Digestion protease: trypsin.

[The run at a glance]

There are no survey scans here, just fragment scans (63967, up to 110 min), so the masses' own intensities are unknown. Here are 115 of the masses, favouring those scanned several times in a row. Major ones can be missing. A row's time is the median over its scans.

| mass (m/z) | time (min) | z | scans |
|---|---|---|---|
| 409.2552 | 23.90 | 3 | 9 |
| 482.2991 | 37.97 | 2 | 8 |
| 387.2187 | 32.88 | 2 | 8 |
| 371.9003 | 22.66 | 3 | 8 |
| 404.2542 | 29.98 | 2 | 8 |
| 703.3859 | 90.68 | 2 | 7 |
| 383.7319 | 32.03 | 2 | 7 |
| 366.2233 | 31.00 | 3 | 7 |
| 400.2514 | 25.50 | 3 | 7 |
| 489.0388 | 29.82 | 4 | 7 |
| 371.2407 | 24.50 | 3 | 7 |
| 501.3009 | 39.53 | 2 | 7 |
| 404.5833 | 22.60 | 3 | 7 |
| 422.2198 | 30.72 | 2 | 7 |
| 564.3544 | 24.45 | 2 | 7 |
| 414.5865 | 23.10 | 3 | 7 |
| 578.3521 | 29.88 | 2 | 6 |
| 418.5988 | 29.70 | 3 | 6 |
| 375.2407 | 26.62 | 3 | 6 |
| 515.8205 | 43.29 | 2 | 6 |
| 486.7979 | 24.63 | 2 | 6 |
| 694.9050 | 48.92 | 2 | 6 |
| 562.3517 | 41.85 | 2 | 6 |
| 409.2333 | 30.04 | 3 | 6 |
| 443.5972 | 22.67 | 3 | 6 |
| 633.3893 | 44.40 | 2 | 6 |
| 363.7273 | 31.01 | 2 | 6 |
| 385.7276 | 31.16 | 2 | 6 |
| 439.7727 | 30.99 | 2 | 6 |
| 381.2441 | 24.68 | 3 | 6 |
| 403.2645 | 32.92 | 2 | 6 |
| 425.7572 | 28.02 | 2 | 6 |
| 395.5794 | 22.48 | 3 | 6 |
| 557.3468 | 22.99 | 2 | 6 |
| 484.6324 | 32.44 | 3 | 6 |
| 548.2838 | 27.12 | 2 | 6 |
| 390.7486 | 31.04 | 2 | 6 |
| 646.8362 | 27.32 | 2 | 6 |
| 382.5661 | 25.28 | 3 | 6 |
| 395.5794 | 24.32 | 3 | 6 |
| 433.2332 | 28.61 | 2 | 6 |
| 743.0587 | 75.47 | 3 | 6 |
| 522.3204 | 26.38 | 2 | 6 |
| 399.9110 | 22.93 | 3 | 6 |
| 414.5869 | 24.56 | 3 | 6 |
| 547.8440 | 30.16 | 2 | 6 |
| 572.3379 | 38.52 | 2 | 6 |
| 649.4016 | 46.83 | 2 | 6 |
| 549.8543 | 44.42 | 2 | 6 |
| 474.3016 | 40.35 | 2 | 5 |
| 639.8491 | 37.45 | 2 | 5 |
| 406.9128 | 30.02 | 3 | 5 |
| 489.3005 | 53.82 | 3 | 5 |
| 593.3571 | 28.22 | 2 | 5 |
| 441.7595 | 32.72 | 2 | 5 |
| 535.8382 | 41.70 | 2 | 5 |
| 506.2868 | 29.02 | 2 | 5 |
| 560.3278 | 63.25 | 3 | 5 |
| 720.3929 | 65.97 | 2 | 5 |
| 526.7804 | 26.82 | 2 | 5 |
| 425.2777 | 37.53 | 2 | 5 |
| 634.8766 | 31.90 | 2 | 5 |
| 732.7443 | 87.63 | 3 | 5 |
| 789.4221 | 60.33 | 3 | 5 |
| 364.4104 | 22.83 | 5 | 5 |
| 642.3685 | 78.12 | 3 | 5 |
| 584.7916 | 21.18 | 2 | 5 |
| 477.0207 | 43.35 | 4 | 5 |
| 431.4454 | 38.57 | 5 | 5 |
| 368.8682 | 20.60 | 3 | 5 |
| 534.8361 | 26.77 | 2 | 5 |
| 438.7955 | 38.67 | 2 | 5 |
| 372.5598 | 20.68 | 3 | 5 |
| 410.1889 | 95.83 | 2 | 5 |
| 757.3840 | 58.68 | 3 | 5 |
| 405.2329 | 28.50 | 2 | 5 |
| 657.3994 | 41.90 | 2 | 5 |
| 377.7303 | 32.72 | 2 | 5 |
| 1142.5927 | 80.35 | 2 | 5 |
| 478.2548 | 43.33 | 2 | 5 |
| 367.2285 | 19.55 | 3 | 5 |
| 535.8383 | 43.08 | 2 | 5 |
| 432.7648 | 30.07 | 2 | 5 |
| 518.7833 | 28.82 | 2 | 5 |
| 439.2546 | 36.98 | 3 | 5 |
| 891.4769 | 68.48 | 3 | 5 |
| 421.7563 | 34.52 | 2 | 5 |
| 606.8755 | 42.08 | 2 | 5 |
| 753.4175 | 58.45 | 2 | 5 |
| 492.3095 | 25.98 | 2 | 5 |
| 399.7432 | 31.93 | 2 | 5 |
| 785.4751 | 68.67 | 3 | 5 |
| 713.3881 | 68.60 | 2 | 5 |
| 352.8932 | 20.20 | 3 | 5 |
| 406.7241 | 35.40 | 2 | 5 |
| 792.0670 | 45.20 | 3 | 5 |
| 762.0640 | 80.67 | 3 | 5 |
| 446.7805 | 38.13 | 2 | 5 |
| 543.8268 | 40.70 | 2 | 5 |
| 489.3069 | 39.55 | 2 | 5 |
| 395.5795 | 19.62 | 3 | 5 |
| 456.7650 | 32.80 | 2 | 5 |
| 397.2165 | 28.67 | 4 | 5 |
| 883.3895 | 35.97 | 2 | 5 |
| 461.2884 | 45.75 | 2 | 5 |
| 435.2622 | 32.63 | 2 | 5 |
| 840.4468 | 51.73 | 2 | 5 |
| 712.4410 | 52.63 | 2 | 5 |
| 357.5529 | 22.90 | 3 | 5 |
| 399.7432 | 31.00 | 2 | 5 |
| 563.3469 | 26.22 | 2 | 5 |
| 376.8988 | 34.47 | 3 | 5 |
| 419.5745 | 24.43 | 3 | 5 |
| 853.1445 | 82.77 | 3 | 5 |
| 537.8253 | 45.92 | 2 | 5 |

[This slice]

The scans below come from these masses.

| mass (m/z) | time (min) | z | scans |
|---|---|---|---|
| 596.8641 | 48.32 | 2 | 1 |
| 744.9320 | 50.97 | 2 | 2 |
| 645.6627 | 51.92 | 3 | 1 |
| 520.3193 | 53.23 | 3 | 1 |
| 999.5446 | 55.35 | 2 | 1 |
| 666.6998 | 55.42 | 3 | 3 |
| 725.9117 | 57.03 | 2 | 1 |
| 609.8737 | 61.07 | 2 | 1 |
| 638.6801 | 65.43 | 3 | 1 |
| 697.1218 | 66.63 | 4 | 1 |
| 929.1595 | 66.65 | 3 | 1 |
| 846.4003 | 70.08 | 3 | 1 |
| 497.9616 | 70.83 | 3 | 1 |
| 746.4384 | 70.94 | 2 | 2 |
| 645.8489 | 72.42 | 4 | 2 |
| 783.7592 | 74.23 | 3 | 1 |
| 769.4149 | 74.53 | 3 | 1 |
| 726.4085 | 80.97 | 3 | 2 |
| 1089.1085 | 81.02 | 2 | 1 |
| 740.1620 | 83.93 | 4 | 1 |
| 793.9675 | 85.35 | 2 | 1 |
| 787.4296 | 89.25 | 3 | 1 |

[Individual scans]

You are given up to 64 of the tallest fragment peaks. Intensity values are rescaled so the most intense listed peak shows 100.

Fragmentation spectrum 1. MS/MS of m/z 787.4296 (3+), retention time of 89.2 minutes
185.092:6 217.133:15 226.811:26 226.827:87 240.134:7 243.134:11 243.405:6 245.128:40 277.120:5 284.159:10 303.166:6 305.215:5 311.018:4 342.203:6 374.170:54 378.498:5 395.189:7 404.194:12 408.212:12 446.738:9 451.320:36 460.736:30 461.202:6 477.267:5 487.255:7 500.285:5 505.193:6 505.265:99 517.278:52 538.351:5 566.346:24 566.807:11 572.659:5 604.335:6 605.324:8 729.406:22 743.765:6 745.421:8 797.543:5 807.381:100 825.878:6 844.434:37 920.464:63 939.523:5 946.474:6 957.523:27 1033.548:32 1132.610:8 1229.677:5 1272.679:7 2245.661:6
Assigned peaks:
intact tag	305.215
int. DII	342.203
y1	451.320
b2	477.267
int. LLDY	505.265
y2	566.346
b4	605.324
y3	729.406
b6	807.381
y4	844.434
b7	920.464
y5-H2O	939.523
y5	957.523
b8	1033.548
b9	1132.610
b11-H2O	1272.679
Candidate: [TMTpro]-GDGASDIIVASLLDYDK[TMTpro], almost certain

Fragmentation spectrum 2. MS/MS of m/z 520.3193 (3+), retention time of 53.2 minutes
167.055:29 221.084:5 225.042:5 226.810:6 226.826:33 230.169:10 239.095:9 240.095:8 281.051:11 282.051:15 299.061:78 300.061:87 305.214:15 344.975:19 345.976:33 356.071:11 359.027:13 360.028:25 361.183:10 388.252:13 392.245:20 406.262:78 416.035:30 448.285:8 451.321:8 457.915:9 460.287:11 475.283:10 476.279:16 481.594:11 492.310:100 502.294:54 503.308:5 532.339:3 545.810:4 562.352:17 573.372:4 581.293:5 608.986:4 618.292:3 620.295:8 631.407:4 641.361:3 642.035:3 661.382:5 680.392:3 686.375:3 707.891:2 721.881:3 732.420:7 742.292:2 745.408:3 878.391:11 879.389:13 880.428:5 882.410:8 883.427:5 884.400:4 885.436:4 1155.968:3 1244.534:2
Assigned peaks: none made
Candidate: not identified

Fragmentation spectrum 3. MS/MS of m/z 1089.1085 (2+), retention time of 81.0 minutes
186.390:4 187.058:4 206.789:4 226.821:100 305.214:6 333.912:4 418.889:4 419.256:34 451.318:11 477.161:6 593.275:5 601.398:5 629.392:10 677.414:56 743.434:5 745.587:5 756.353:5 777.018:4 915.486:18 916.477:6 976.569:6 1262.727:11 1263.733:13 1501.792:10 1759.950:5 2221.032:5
Assigned peaks:
intact tag	305.214
b1	419.256
y1	451.318
a3	601.398
b3	629.392
y3	677.414
b4	743.434
b6	915.486
y8	1262.727
y8 isotope	1263.733
Candidate: [TMTpro]-NPINGDPIFLDPEK[TMTpro], highly likely

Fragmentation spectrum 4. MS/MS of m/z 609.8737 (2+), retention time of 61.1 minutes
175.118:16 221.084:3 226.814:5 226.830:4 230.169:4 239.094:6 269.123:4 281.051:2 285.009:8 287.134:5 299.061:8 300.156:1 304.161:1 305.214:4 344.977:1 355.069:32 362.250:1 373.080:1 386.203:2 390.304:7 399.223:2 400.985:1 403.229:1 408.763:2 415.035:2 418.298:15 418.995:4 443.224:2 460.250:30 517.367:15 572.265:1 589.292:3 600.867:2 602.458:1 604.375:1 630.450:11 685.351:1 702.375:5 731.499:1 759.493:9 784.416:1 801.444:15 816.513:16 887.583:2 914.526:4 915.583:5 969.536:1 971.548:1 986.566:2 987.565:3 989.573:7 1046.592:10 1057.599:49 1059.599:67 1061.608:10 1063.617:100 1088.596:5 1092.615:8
Assigned peaks:
y1	175.118
y2-NH3	287.134
int. IEG	300.156
y2	304.161
intact tag	305.214
y3-NH3	386.203
a1	390.304
int. VIEG	399.223
y3	403.229
b1	418.298
y4-NH3	443.224
y4	460.250
b2	517.367
y5-NH3	572.265
y5	589.292
p-H2O 2+	600.867
a3	602.458
b3	630.450
y6-NH3	685.351
y6	702.375
a4	731.499
b4	759.493
y7-NH3	784.416
y7	801.444
b5	816.513
a6	887.583
b6	915.583
Candidate: [TMTpro]-IVIEGVER, almost certain

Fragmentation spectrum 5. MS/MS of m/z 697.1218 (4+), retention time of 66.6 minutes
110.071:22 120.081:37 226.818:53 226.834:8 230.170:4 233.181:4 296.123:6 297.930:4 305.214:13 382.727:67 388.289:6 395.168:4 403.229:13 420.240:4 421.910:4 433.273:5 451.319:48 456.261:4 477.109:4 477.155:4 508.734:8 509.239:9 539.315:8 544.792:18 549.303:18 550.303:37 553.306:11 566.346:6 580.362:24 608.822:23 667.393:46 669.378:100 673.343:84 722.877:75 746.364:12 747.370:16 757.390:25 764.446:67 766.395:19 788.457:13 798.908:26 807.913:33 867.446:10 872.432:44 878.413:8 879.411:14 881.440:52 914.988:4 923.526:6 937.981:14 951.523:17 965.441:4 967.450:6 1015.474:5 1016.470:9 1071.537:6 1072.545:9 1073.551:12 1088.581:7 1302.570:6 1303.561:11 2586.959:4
Assigned peaks:
imm H	110.071
imm F	120.081
intact tag	305.214
y4 2+	382.727
int. HQE	395.168
b2	433.273
y1	451.319
y5 2+	456.261
b7 2+	544.792
y2	580.362
b8 2+	608.822
y3	667.393
b9 2+	673.343
b10 2+	722.877
y16 3+	747.370
b11-H2O 2+	757.390
y4	764.446
b11 2+	766.395
b5	788.457
b12-H2O 2+	807.913
b13-H2O 2+	872.432
b13 2+	881.440
a6	923.526
b14 2+	937.981
b6	951.523
b7	1088.581
Candidate: [TMTpro]-GALNQYHQEVSTEIFPSEK[TMTpro], almost certain

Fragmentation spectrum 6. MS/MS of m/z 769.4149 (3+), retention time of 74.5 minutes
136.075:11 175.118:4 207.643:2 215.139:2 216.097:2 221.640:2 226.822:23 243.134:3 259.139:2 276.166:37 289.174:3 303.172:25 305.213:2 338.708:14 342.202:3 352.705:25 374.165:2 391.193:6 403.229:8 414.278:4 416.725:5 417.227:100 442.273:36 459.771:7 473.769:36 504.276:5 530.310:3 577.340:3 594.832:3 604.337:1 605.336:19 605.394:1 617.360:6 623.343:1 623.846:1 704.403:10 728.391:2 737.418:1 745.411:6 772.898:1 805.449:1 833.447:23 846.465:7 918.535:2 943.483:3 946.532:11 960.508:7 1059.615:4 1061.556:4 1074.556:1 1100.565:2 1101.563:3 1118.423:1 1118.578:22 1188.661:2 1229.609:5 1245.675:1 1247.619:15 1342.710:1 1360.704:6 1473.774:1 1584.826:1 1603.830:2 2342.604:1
Assigned peaks:
imm Y	136.075
y1	175.118
int. EL-CO	215.139
int. TN	216.097
b1 2+	221.640
int. EL	243.134
y2-NH3	259.139
y2	276.166
b2 2+	303.172
intact tag	305.213
int. VEL	342.202
b3 2+	352.705
y3-NH3	374.165
y3	391.193
a1	414.278
b4 2+	417.227
b1	442.273
b5 2+	473.769
y4	504.276
b6 2+	530.310
a2	577.340
b7 2+	594.832
b2	605.336
y5	617.360
b8 2+	623.343
b8 2+ isotope	623.846
b3	704.403
y6-NH3	728.391
b11-NH3 2+	772.898
a4	805.449
b4	833.447
y7	846.465
a5	918.535
y8-NH3	943.483
b5	946.532
y8	960.508
b6	1059.615
y9	1061.556
y10-H2O	1100.565
y10-H2O isotope	1101.563
y10	1118.578
b7	1188.661
y11-H2O	1229.609
b8	1245.675
y11	1247.619
y12	1360.704
y14-H2O	1584.826
Candidate: [TMTpro]-HYVELLEGTNTQLLDTR, almost certain

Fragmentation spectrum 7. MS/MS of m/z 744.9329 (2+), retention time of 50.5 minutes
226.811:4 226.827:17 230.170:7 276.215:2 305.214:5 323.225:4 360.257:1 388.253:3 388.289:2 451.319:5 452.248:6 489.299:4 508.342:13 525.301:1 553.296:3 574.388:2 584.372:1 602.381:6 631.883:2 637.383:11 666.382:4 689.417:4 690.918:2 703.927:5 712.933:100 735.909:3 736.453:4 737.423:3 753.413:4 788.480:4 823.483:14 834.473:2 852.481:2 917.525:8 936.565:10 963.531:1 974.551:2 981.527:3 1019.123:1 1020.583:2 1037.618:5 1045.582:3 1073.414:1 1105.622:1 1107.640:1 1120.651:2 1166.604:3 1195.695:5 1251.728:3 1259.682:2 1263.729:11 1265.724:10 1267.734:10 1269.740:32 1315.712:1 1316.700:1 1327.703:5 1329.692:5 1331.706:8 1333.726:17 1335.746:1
Assigned peaks:
intact tag	305.214
y1	451.319
b1	452.248
b2-CH4SO	489.299
y2	508.342
a2	525.301
b2	553.296
b3-CH4SO	602.381
y3	637.383
b3	666.382
b4-CH4SO	689.417
p-CH4SO 2+	712.933
y4	736.453
b4	753.413
b5-CH4SO	788.480
y5	823.483
b5-H2O	834.473
b5	852.481
b6-CH4SO	917.525
y6	936.565
b7-CH4SO	974.551
b6	981.527
y7-NH3	1020.583
y7	1037.618
Candidate: [TMTpro]-M[Oxidation]TISVEGK[TMTpro], almost certain

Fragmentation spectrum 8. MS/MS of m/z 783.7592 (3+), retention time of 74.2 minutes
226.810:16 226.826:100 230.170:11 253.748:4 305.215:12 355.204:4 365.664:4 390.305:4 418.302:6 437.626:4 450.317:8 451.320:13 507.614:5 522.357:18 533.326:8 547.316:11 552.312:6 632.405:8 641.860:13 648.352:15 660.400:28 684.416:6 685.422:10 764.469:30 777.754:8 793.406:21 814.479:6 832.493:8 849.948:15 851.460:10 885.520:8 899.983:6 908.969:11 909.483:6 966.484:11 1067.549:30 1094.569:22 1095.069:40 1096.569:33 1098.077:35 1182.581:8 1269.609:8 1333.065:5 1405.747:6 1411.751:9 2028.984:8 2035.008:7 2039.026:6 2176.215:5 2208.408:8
Assigned peaks:
intact tag	305.215
a1	390.305
b1	418.302
b2	533.326
y4	552.312
b6 2+	641.860
b3	648.352
y6	764.469
p-H2O 3+	777.754
b9 2+	793.406
b10 2+	849.948
y12 2+	851.460
y13-H2O 2+	899.983
y13 2+	908.969
y14 2+	966.484
y9	1067.549
y10	1182.581
y11	1269.609
Candidate: [TMTpro]-IDDK[TMTpro]SDGMDLVTIYR, almost certain
Probable second peptide in the scan: [TMTpro]-QNLPGAEEGDGFFYAK[TMTpro]/3 at m/z 784.41, with y1 451.320, y2 522.357, b2 547.316, b3 660.400, y3 685.422, b5 814.479, y4 832.493

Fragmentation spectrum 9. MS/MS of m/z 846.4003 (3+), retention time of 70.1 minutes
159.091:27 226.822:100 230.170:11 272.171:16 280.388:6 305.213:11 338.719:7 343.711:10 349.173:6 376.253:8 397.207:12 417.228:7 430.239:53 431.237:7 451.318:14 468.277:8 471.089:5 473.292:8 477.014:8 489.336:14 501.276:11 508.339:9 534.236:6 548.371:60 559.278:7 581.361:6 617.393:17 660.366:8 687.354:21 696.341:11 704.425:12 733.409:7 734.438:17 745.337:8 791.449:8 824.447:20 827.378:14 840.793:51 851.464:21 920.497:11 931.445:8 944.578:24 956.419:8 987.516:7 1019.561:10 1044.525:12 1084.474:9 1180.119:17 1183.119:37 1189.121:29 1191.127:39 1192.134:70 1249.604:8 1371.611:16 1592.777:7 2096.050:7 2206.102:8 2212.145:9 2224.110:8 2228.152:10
Assigned peaks:
imm W	159.091
intact tag	305.213
b1	376.253
y4	430.239
b2	489.336
y9-NH3 2+	534.236
y5	559.278
b3	617.393
y6	696.341
b4	704.425
y7	827.378
b5	851.464
y8	956.419
y9	1084.474
b8-H2O	1249.604
y11	1371.611
Candidate: [TMTpro]-ALQSM[Oxidation]WETWQEMHEPGTR, almost certain

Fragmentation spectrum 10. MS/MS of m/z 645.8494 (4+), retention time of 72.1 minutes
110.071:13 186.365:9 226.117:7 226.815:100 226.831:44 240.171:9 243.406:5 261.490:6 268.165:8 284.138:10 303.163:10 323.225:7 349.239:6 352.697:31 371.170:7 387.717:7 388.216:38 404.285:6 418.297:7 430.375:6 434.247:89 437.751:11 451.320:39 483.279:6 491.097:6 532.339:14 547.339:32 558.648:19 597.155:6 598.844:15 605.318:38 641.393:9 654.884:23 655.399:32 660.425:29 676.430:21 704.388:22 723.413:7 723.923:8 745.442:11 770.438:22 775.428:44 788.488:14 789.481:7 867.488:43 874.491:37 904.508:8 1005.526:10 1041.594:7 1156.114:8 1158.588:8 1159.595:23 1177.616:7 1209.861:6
Assigned peaks:
int. APG	226.117
int. PGL	268.165
y5 2+	434.247
y1	451.320
b3	605.318
y3	655.399
b4	704.388
y4	770.438
b5	775.428
y5	867.488
b6	874.491
b7	1005.526
Candidate: [TMTpro]-GDQVAVMANGQAPGLPN[Deamidated]GFK[TMTpro], highly likely

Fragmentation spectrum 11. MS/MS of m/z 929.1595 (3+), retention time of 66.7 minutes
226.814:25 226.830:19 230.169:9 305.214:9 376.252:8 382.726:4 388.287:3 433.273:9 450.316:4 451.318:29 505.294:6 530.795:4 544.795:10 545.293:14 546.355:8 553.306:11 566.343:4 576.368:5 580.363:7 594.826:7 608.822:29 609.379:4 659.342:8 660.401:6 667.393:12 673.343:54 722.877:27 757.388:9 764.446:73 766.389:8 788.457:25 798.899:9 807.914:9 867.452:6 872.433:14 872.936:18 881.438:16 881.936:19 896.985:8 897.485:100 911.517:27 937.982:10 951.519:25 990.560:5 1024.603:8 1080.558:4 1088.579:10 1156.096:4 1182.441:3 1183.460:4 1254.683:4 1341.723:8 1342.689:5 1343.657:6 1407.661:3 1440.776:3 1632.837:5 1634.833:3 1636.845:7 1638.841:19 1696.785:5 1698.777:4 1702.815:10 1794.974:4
Same neutral mass as scan 5, in a different charge state and at about the same time. Recurring here: that scan's b11 2+, b13 2+, b14 2+, y1, y2, y3, y4 and y4 2+.
Assigned peaks:
intact tag	305.214
y4 2+	382.726
b2	433.273
y1	451.318
b7 2+	544.795
b3	546.355
y2	580.363
b8 2+	608.822
b4	660.401
y3	667.393
b9 2+	673.343
b10 2+	722.877
b11-H2O 2+	757.388
y4	764.446
b11 2+	766.389
b5	788.457
b12-H2O 2+	807.914
b13-H2O 2+	872.433
b13-NH3 2+	872.936
b13 2+	881.438
b13 2+ isotope	881.936
y5	911.517
b14 2+	937.982
b6	951.519
y6	1024.603
b7	1088.579
y8	1254.683
y9	1341.723
y10	1440.776
b12	1632.837
Candidate: [TMTpro]-GALNQYHQEVSTEIFPSEK[TMTpro], almost certain

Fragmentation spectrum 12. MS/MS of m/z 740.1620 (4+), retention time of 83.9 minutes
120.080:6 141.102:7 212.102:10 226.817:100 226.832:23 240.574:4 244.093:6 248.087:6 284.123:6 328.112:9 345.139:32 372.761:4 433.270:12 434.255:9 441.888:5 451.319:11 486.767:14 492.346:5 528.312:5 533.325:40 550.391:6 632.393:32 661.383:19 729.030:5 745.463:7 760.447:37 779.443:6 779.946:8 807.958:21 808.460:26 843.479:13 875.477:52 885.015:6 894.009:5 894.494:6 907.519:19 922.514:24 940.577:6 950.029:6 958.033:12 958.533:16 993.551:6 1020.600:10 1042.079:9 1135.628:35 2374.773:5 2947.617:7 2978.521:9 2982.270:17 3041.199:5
Assigned peaks:
imm F	120.080
int. QD	244.093
int. DPA	284.123
b1	434.255
y1	451.319
y6 2+	528.312
b2	533.325
y2	550.391
b3	632.393
b4	760.447
y10 2+	779.443
y10 2+ isotope	779.946
y11 2+	807.958
y11 2+ isotope	808.460
y12 2+	843.479
b5	875.477
y13 2+	894.009
y14 2+	922.514
y15 2+	958.033
y15 2+ isotope	958.533
y16 2+	993.551
y17 2+	1042.079
Candidate: [TMTpro]-EVVQDPAAGTAGFLIEADRYVK[TMTpro], almost certain

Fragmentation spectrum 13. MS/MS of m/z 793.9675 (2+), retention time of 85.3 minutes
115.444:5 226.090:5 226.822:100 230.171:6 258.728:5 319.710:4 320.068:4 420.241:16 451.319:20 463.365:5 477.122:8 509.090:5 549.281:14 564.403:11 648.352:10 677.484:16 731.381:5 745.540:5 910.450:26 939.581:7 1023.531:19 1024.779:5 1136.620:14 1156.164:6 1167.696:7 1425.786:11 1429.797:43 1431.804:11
Assigned peaks:
b1	420.241
y1	451.319
b2	549.281
y2	564.403
b3	648.352
y3	677.484
b5	910.450
y5	939.581
b6	1023.531
b7	1136.620
y7	1167.696
Candidate: [TMTpro]-DEVFDLLK[TMTpro], almost certain

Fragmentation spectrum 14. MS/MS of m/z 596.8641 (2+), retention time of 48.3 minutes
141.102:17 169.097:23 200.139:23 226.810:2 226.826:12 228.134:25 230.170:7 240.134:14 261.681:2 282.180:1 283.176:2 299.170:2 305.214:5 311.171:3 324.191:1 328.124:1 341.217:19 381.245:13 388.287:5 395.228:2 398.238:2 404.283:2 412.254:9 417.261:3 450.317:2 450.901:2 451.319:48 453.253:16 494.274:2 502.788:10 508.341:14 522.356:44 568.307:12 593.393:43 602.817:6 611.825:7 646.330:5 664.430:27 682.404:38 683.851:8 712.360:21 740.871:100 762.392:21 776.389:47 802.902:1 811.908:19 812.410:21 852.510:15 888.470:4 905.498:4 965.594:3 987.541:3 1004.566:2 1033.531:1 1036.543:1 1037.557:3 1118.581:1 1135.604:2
Assigned peaks:
a2	200.139
b2	228.134
intact tag	305.214
b3-NH3	324.191
b3	341.217
b4-NH3	395.228
b4	412.254
y1	451.319
y2	508.341
y4	682.404
y6	852.510
y7	965.594
Candidate: NIIAVSSGK[TMTpro], almost certain

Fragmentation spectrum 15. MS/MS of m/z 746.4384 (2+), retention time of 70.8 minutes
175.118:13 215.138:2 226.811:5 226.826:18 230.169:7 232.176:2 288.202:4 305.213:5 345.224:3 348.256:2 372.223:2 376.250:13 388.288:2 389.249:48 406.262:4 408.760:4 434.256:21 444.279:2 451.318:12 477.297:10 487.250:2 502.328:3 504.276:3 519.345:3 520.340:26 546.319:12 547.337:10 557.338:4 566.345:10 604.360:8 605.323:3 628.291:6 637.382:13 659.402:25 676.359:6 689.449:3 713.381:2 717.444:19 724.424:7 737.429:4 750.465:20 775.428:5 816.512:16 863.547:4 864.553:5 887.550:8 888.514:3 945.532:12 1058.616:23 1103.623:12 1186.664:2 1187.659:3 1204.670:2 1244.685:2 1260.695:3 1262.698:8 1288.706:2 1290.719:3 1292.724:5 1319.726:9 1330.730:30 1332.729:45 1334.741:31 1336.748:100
Assigned peaks:
y1	175.118
y2	288.202
intact tag	305.213
y3-NH3	372.223
y3	389.249
a1	406.262
b1	434.256
y4-NH3	487.250
y4	504.276
a2	519.345
b2	547.337
b3	604.360
y5	605.323
y6	676.359
a4	689.449
b4	717.444
p-H2O 2+	737.429
y7	775.428
b5	816.512
b6	887.550
y8	888.514
y9	945.532
y10	1058.616
b8	1103.623
b9-H2O	1186.664
b9-H2O isotope	1187.659
b9	1204.670
Candidate: [TMTpro]-ELGLVATDTLR, almost certain

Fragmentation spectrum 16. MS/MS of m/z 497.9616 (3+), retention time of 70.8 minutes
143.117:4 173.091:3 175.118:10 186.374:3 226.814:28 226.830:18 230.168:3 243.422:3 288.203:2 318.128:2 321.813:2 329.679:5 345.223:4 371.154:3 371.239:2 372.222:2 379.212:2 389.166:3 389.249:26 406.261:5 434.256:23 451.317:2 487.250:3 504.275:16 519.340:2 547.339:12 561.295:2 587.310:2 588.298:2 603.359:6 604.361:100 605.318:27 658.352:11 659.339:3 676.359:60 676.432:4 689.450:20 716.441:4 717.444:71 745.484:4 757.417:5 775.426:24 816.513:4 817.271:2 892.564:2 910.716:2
Same neutral mass as scan 15, in a different charge state and at about the same time. The peaks in common include that scan's b5, y1, y2, y3, y4, y5, y6 and y7.
Assigned peaks:
int. AT	173.091
y1	175.118
y2	288.203
int. TDT	318.128
y6-H2O 2+	329.679
y3-H2O	371.239
y3-NH3	372.222
y7-H2O 2+	379.212
int. ATDT	389.166
y3	389.249
a1	406.261
b1	434.256
y4-NH3	487.250
y4	504.275
a2	519.340
b2	547.339
y5-H2O	587.310
y5-NH3	588.298
b3	604.361
y5	605.318
y6-H2O	658.352
y6-NH3	659.339
y6	676.359
a4	689.450
b4	717.444
y7-H2O	757.417
y7	775.426
b5	816.513
Candidate: [TMTpro]-ELGLVATDTLR, almost certain

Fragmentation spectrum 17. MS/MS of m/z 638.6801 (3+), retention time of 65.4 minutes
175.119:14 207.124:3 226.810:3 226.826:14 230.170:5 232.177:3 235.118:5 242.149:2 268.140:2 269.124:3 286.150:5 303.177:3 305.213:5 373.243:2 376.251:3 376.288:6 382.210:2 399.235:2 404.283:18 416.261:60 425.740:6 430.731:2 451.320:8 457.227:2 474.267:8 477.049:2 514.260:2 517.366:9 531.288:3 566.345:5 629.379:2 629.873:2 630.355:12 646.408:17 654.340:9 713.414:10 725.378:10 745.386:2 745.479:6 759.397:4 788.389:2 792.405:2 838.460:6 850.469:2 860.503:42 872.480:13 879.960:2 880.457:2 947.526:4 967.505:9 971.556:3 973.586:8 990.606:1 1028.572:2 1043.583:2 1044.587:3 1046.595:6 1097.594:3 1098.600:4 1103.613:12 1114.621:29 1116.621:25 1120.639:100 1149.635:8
Assigned peaks:
intact tag	305.213
b1	376.251
y4 2+	425.740
y1	451.320
y5 2+	474.267
y2	566.345
b3	654.340
y3	713.414
b4	725.378
b5	838.460
y4	850.469
y5	947.526
b6	967.505
Candidate: [TMTpro]-AYDALEPHFDK[TMTpro], highly likely

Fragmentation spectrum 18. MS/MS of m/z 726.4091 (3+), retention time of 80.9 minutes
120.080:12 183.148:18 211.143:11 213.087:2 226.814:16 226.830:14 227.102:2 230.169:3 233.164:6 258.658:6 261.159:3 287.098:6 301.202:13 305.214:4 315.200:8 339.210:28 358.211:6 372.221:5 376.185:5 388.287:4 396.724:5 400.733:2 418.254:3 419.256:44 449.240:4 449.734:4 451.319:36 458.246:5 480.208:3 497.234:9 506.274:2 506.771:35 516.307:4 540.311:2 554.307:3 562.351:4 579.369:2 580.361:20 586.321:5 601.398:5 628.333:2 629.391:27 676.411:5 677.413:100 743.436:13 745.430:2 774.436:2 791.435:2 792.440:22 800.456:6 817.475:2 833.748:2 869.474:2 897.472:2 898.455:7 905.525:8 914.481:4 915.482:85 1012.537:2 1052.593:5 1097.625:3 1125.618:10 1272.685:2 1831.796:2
Same neutral mass as scan 3, at another charge and at about the same time. Recurring here: that scan's b1, b3, b4, b6, y1 and y3.
Assigned peaks:
imm F	120.080
int. PI-CO	183.148
int. PI	211.143
int. DP	213.087
int. PE	227.102
int. IF-CO	233.164
int. IF	261.159
int. NGD	287.098
intact tag	305.214
y3 2+	339.210
int. PIF	358.211
int. FLD	376.185
y4 2+	396.724
b1	419.256
y1	451.319
int. PINGD	497.234
b2	516.307
y2-H2O	562.351
y2	580.361
int. PIFLD	586.321
a3	601.398
b3	629.391
y3	677.413
b4	743.436
y4-H2O	774.436
y4	792.440
b5	800.456
b6-H2O	897.472
b6-NH3	898.455
y5	905.525
b6	915.482
b7	1012.537
y6	1052.593
a8	1097.625
b8	1125.618
b9	1272.685
Candidate: [TMTpro]-NPINGDPIFLDPEK[TMTpro], almost certain

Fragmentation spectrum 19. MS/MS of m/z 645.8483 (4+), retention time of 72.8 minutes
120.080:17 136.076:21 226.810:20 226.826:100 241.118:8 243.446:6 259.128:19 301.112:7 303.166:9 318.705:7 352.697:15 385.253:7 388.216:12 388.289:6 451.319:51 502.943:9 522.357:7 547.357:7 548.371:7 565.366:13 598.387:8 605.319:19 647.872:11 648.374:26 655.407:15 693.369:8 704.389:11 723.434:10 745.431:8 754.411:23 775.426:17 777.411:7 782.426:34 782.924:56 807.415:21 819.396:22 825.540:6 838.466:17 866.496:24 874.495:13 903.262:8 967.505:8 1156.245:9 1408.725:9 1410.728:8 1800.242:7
Same precursor as scan 10. A modification may sit on another residue here, which would move the fragments between the two sites. The peaks in common include scan 10's b3, b4, b5, b6, y1 and y3.
Assigned peaks:
imm F	120.080
int. N[Deamidated]GQ	301.112
y1	451.319
y2	598.387
b3	605.319
y3	655.407
b4	704.389
b5	775.426
y5	866.496
b6	874.495
Candidate: [TMTpro]-GDQVAVMAN[Deamidated]GQAPGLPNGFK[TMTpro], highly likely

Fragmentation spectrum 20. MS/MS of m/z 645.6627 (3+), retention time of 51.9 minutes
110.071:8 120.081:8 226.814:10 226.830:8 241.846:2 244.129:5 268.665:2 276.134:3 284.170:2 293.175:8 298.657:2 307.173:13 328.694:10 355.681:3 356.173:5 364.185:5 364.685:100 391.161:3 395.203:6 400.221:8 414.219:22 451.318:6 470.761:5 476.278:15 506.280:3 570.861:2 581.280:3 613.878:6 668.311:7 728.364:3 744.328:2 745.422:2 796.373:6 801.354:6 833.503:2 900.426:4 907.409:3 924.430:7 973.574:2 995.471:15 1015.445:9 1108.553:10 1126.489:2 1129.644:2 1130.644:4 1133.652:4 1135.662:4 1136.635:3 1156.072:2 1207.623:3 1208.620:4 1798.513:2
Assigned peaks:
imm H	110.071
b3-NH3 2+	298.657
b3 2+	307.173
b4-H2O 2+	355.681
b4-NH3 2+	356.173
b4 2+	364.685
b5 2+	414.219
b6 2+	470.761
b2	476.278
b7 2+	506.280
y4	581.280
y5	668.311
b4	728.364
y6	796.373
y7-NH3	907.409
y7	924.430
y8	995.471
y9	1108.553
y10	1207.623
y10 isotope	1208.620
Candidate: [TMTpro]-GNHDVLAQQSGWYR, almost certain

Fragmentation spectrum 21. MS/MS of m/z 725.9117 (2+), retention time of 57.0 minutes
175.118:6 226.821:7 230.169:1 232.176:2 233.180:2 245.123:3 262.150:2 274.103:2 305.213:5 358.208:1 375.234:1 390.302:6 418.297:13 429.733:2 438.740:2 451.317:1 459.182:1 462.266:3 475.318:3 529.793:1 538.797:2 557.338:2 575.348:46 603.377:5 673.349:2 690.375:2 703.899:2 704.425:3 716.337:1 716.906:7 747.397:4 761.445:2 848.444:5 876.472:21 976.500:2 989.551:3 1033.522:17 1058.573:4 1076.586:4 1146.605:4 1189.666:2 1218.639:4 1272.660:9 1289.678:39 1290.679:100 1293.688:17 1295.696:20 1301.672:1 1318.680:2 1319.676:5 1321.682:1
Assigned peaks:
y1	175.118
y2-NH3	245.123
y2	262.150
int. TGD	274.103
intact tag	305.213
y3-NH3	358.208
y3	375.234
a1	390.302
b1	418.297
y4	462.266
b2	475.318
y5-H2O	557.338
y5	575.348
b3	603.377
y6-NH3	673.349
y6	690.375
b4	704.425
p-H2O 2+	716.906
y7	747.397
b5	761.445
y8	848.444
b6	876.472
y9	976.500
b7	989.551
y10	1033.522
b8-H2O	1058.573
b8	1076.586
b9	1189.666
Candidate: [TMTpro]-LGQTGDISLSR, almost certain

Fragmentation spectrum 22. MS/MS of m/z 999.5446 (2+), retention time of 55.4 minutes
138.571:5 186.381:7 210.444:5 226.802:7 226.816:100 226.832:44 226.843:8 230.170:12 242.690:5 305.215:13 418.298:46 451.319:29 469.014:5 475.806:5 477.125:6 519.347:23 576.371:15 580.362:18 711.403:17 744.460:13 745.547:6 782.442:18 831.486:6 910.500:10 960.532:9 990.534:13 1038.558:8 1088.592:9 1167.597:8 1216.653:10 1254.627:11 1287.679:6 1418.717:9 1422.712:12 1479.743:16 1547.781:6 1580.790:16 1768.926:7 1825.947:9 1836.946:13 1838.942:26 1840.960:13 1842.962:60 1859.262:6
Assigned peaks:
intact tag	305.215
b1	418.298
y1	451.319
b2	519.347
b3	576.371
y2	580.362
y3	711.403
b5	744.460
y4	782.442
b6	831.486
y5	910.500
b7	960.532
p-H2O 2+	990.534
y6	1038.558
b8	1088.592
y7	1167.597
b9	1216.653
y8	1254.627
b10	1287.679
b11	1418.717
y10	1422.712
y11	1479.743
b12	1547.781
y12	1580.790
Candidate: [TMTpro]-LTGPASEQQAMEK[TMTpro], almost certain

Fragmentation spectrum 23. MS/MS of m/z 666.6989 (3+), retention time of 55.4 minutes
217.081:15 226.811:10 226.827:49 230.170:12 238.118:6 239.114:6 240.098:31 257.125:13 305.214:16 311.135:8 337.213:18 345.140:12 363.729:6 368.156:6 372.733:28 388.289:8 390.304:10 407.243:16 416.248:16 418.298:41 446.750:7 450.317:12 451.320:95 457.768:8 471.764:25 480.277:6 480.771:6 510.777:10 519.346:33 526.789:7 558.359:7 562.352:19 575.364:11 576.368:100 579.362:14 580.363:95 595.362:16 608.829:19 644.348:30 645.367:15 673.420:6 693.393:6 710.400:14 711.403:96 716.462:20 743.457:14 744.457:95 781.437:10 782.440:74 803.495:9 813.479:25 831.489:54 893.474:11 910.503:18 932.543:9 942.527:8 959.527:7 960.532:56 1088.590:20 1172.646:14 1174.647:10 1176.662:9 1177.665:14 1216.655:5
The same neutral mass as scan 22, at another charge and at about the same time. Shared peaks include that scan's b7, b8, b9, y1, y2, y3, y4 and y5.
Assigned peaks:
int. SE	217.081
int. QQ	257.125
intact tag	305.214
int. SEQ	345.140
a1	390.304
b1	418.298
y5-H2O 2+	446.750
y1	451.320
y6-H2O 2+	510.777
b2	519.346
b3-H2O	558.359
y2-H2O	562.352
b3	576.368
y2	580.363
b4	673.420
y3-H2O	693.393
y3	711.403
a5	716.462
b5	744.457
y4	782.440
a6	803.495
b6-H2O	813.479
b6	831.489
y5-NH3	893.474
y5	910.503
a7	932.543
b7-H2O	942.527
b7	960.532
b8	1088.590
b9	1216.655
Candidate: [TMTpro]-LTGPASEQQAMEK[TMTpro], almost certain

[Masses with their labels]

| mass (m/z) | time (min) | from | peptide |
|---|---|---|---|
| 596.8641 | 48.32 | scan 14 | NIIAVSSGK[TMTpro] |
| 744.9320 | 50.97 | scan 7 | [TMTpro]-M[Oxidation]TISVEGK[TMTpro] |
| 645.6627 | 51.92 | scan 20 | [TMTpro]-GNHDVLAQQSGWYR |
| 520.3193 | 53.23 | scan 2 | unassigned |
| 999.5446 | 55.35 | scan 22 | [TMTpro]-LTGPASEQQAMEK[TMTpro] |
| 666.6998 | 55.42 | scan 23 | [TMTpro]-LTGPASEQQAMEK[TMTpro] |
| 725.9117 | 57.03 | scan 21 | [TMTpro]-LGQTGDISLSR |
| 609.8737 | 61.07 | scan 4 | [TMTpro]-IVIEGVER |
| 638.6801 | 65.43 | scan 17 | [TMTpro]-AYDALEPHFDK[TMTpro] |
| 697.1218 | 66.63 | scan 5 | [TMTpro]-GALNQYHQEVSTEIFPSEK[TMTpro] |
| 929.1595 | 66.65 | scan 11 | [TMTpro]-GALNQYHQEVSTEIFPSEK[TMTpro] |
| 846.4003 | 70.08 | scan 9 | [TMTpro]-ALQSM[Oxidation]WETWQEMHEPGTR |
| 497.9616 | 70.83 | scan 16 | [TMTpro]-ELGLVATDTLR |
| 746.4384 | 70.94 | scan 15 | [TMTpro]-ELGLVATDTLR |
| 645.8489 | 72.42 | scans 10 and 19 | [TMTpro]-GDQVAVMANGQAPGLPN[Deamidated]GFK[TMTpro] |
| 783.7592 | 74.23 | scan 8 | [TMTpro]-IDDK[TMTpro]SDGMDLVTIYR |
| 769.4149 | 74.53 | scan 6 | [TMTpro]-HYVELLEGTNTQLLDTR |
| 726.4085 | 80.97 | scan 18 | [TMTpro]-NPINGDPIFLDPEK[TMTpro] |
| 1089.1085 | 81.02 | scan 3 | [TMTpro]-NPINGDPIFLDPEK[TMTpro] |
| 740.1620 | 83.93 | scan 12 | [TMTpro]-EVVQDPAAGTAGFLIEADRYVK[TMTpro] |
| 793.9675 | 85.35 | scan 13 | [TMTpro]-DEVFDLLK[TMTpro] |
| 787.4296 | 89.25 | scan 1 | [TMTpro]-GDGASDIIVASLLDYDK[TMTpro] |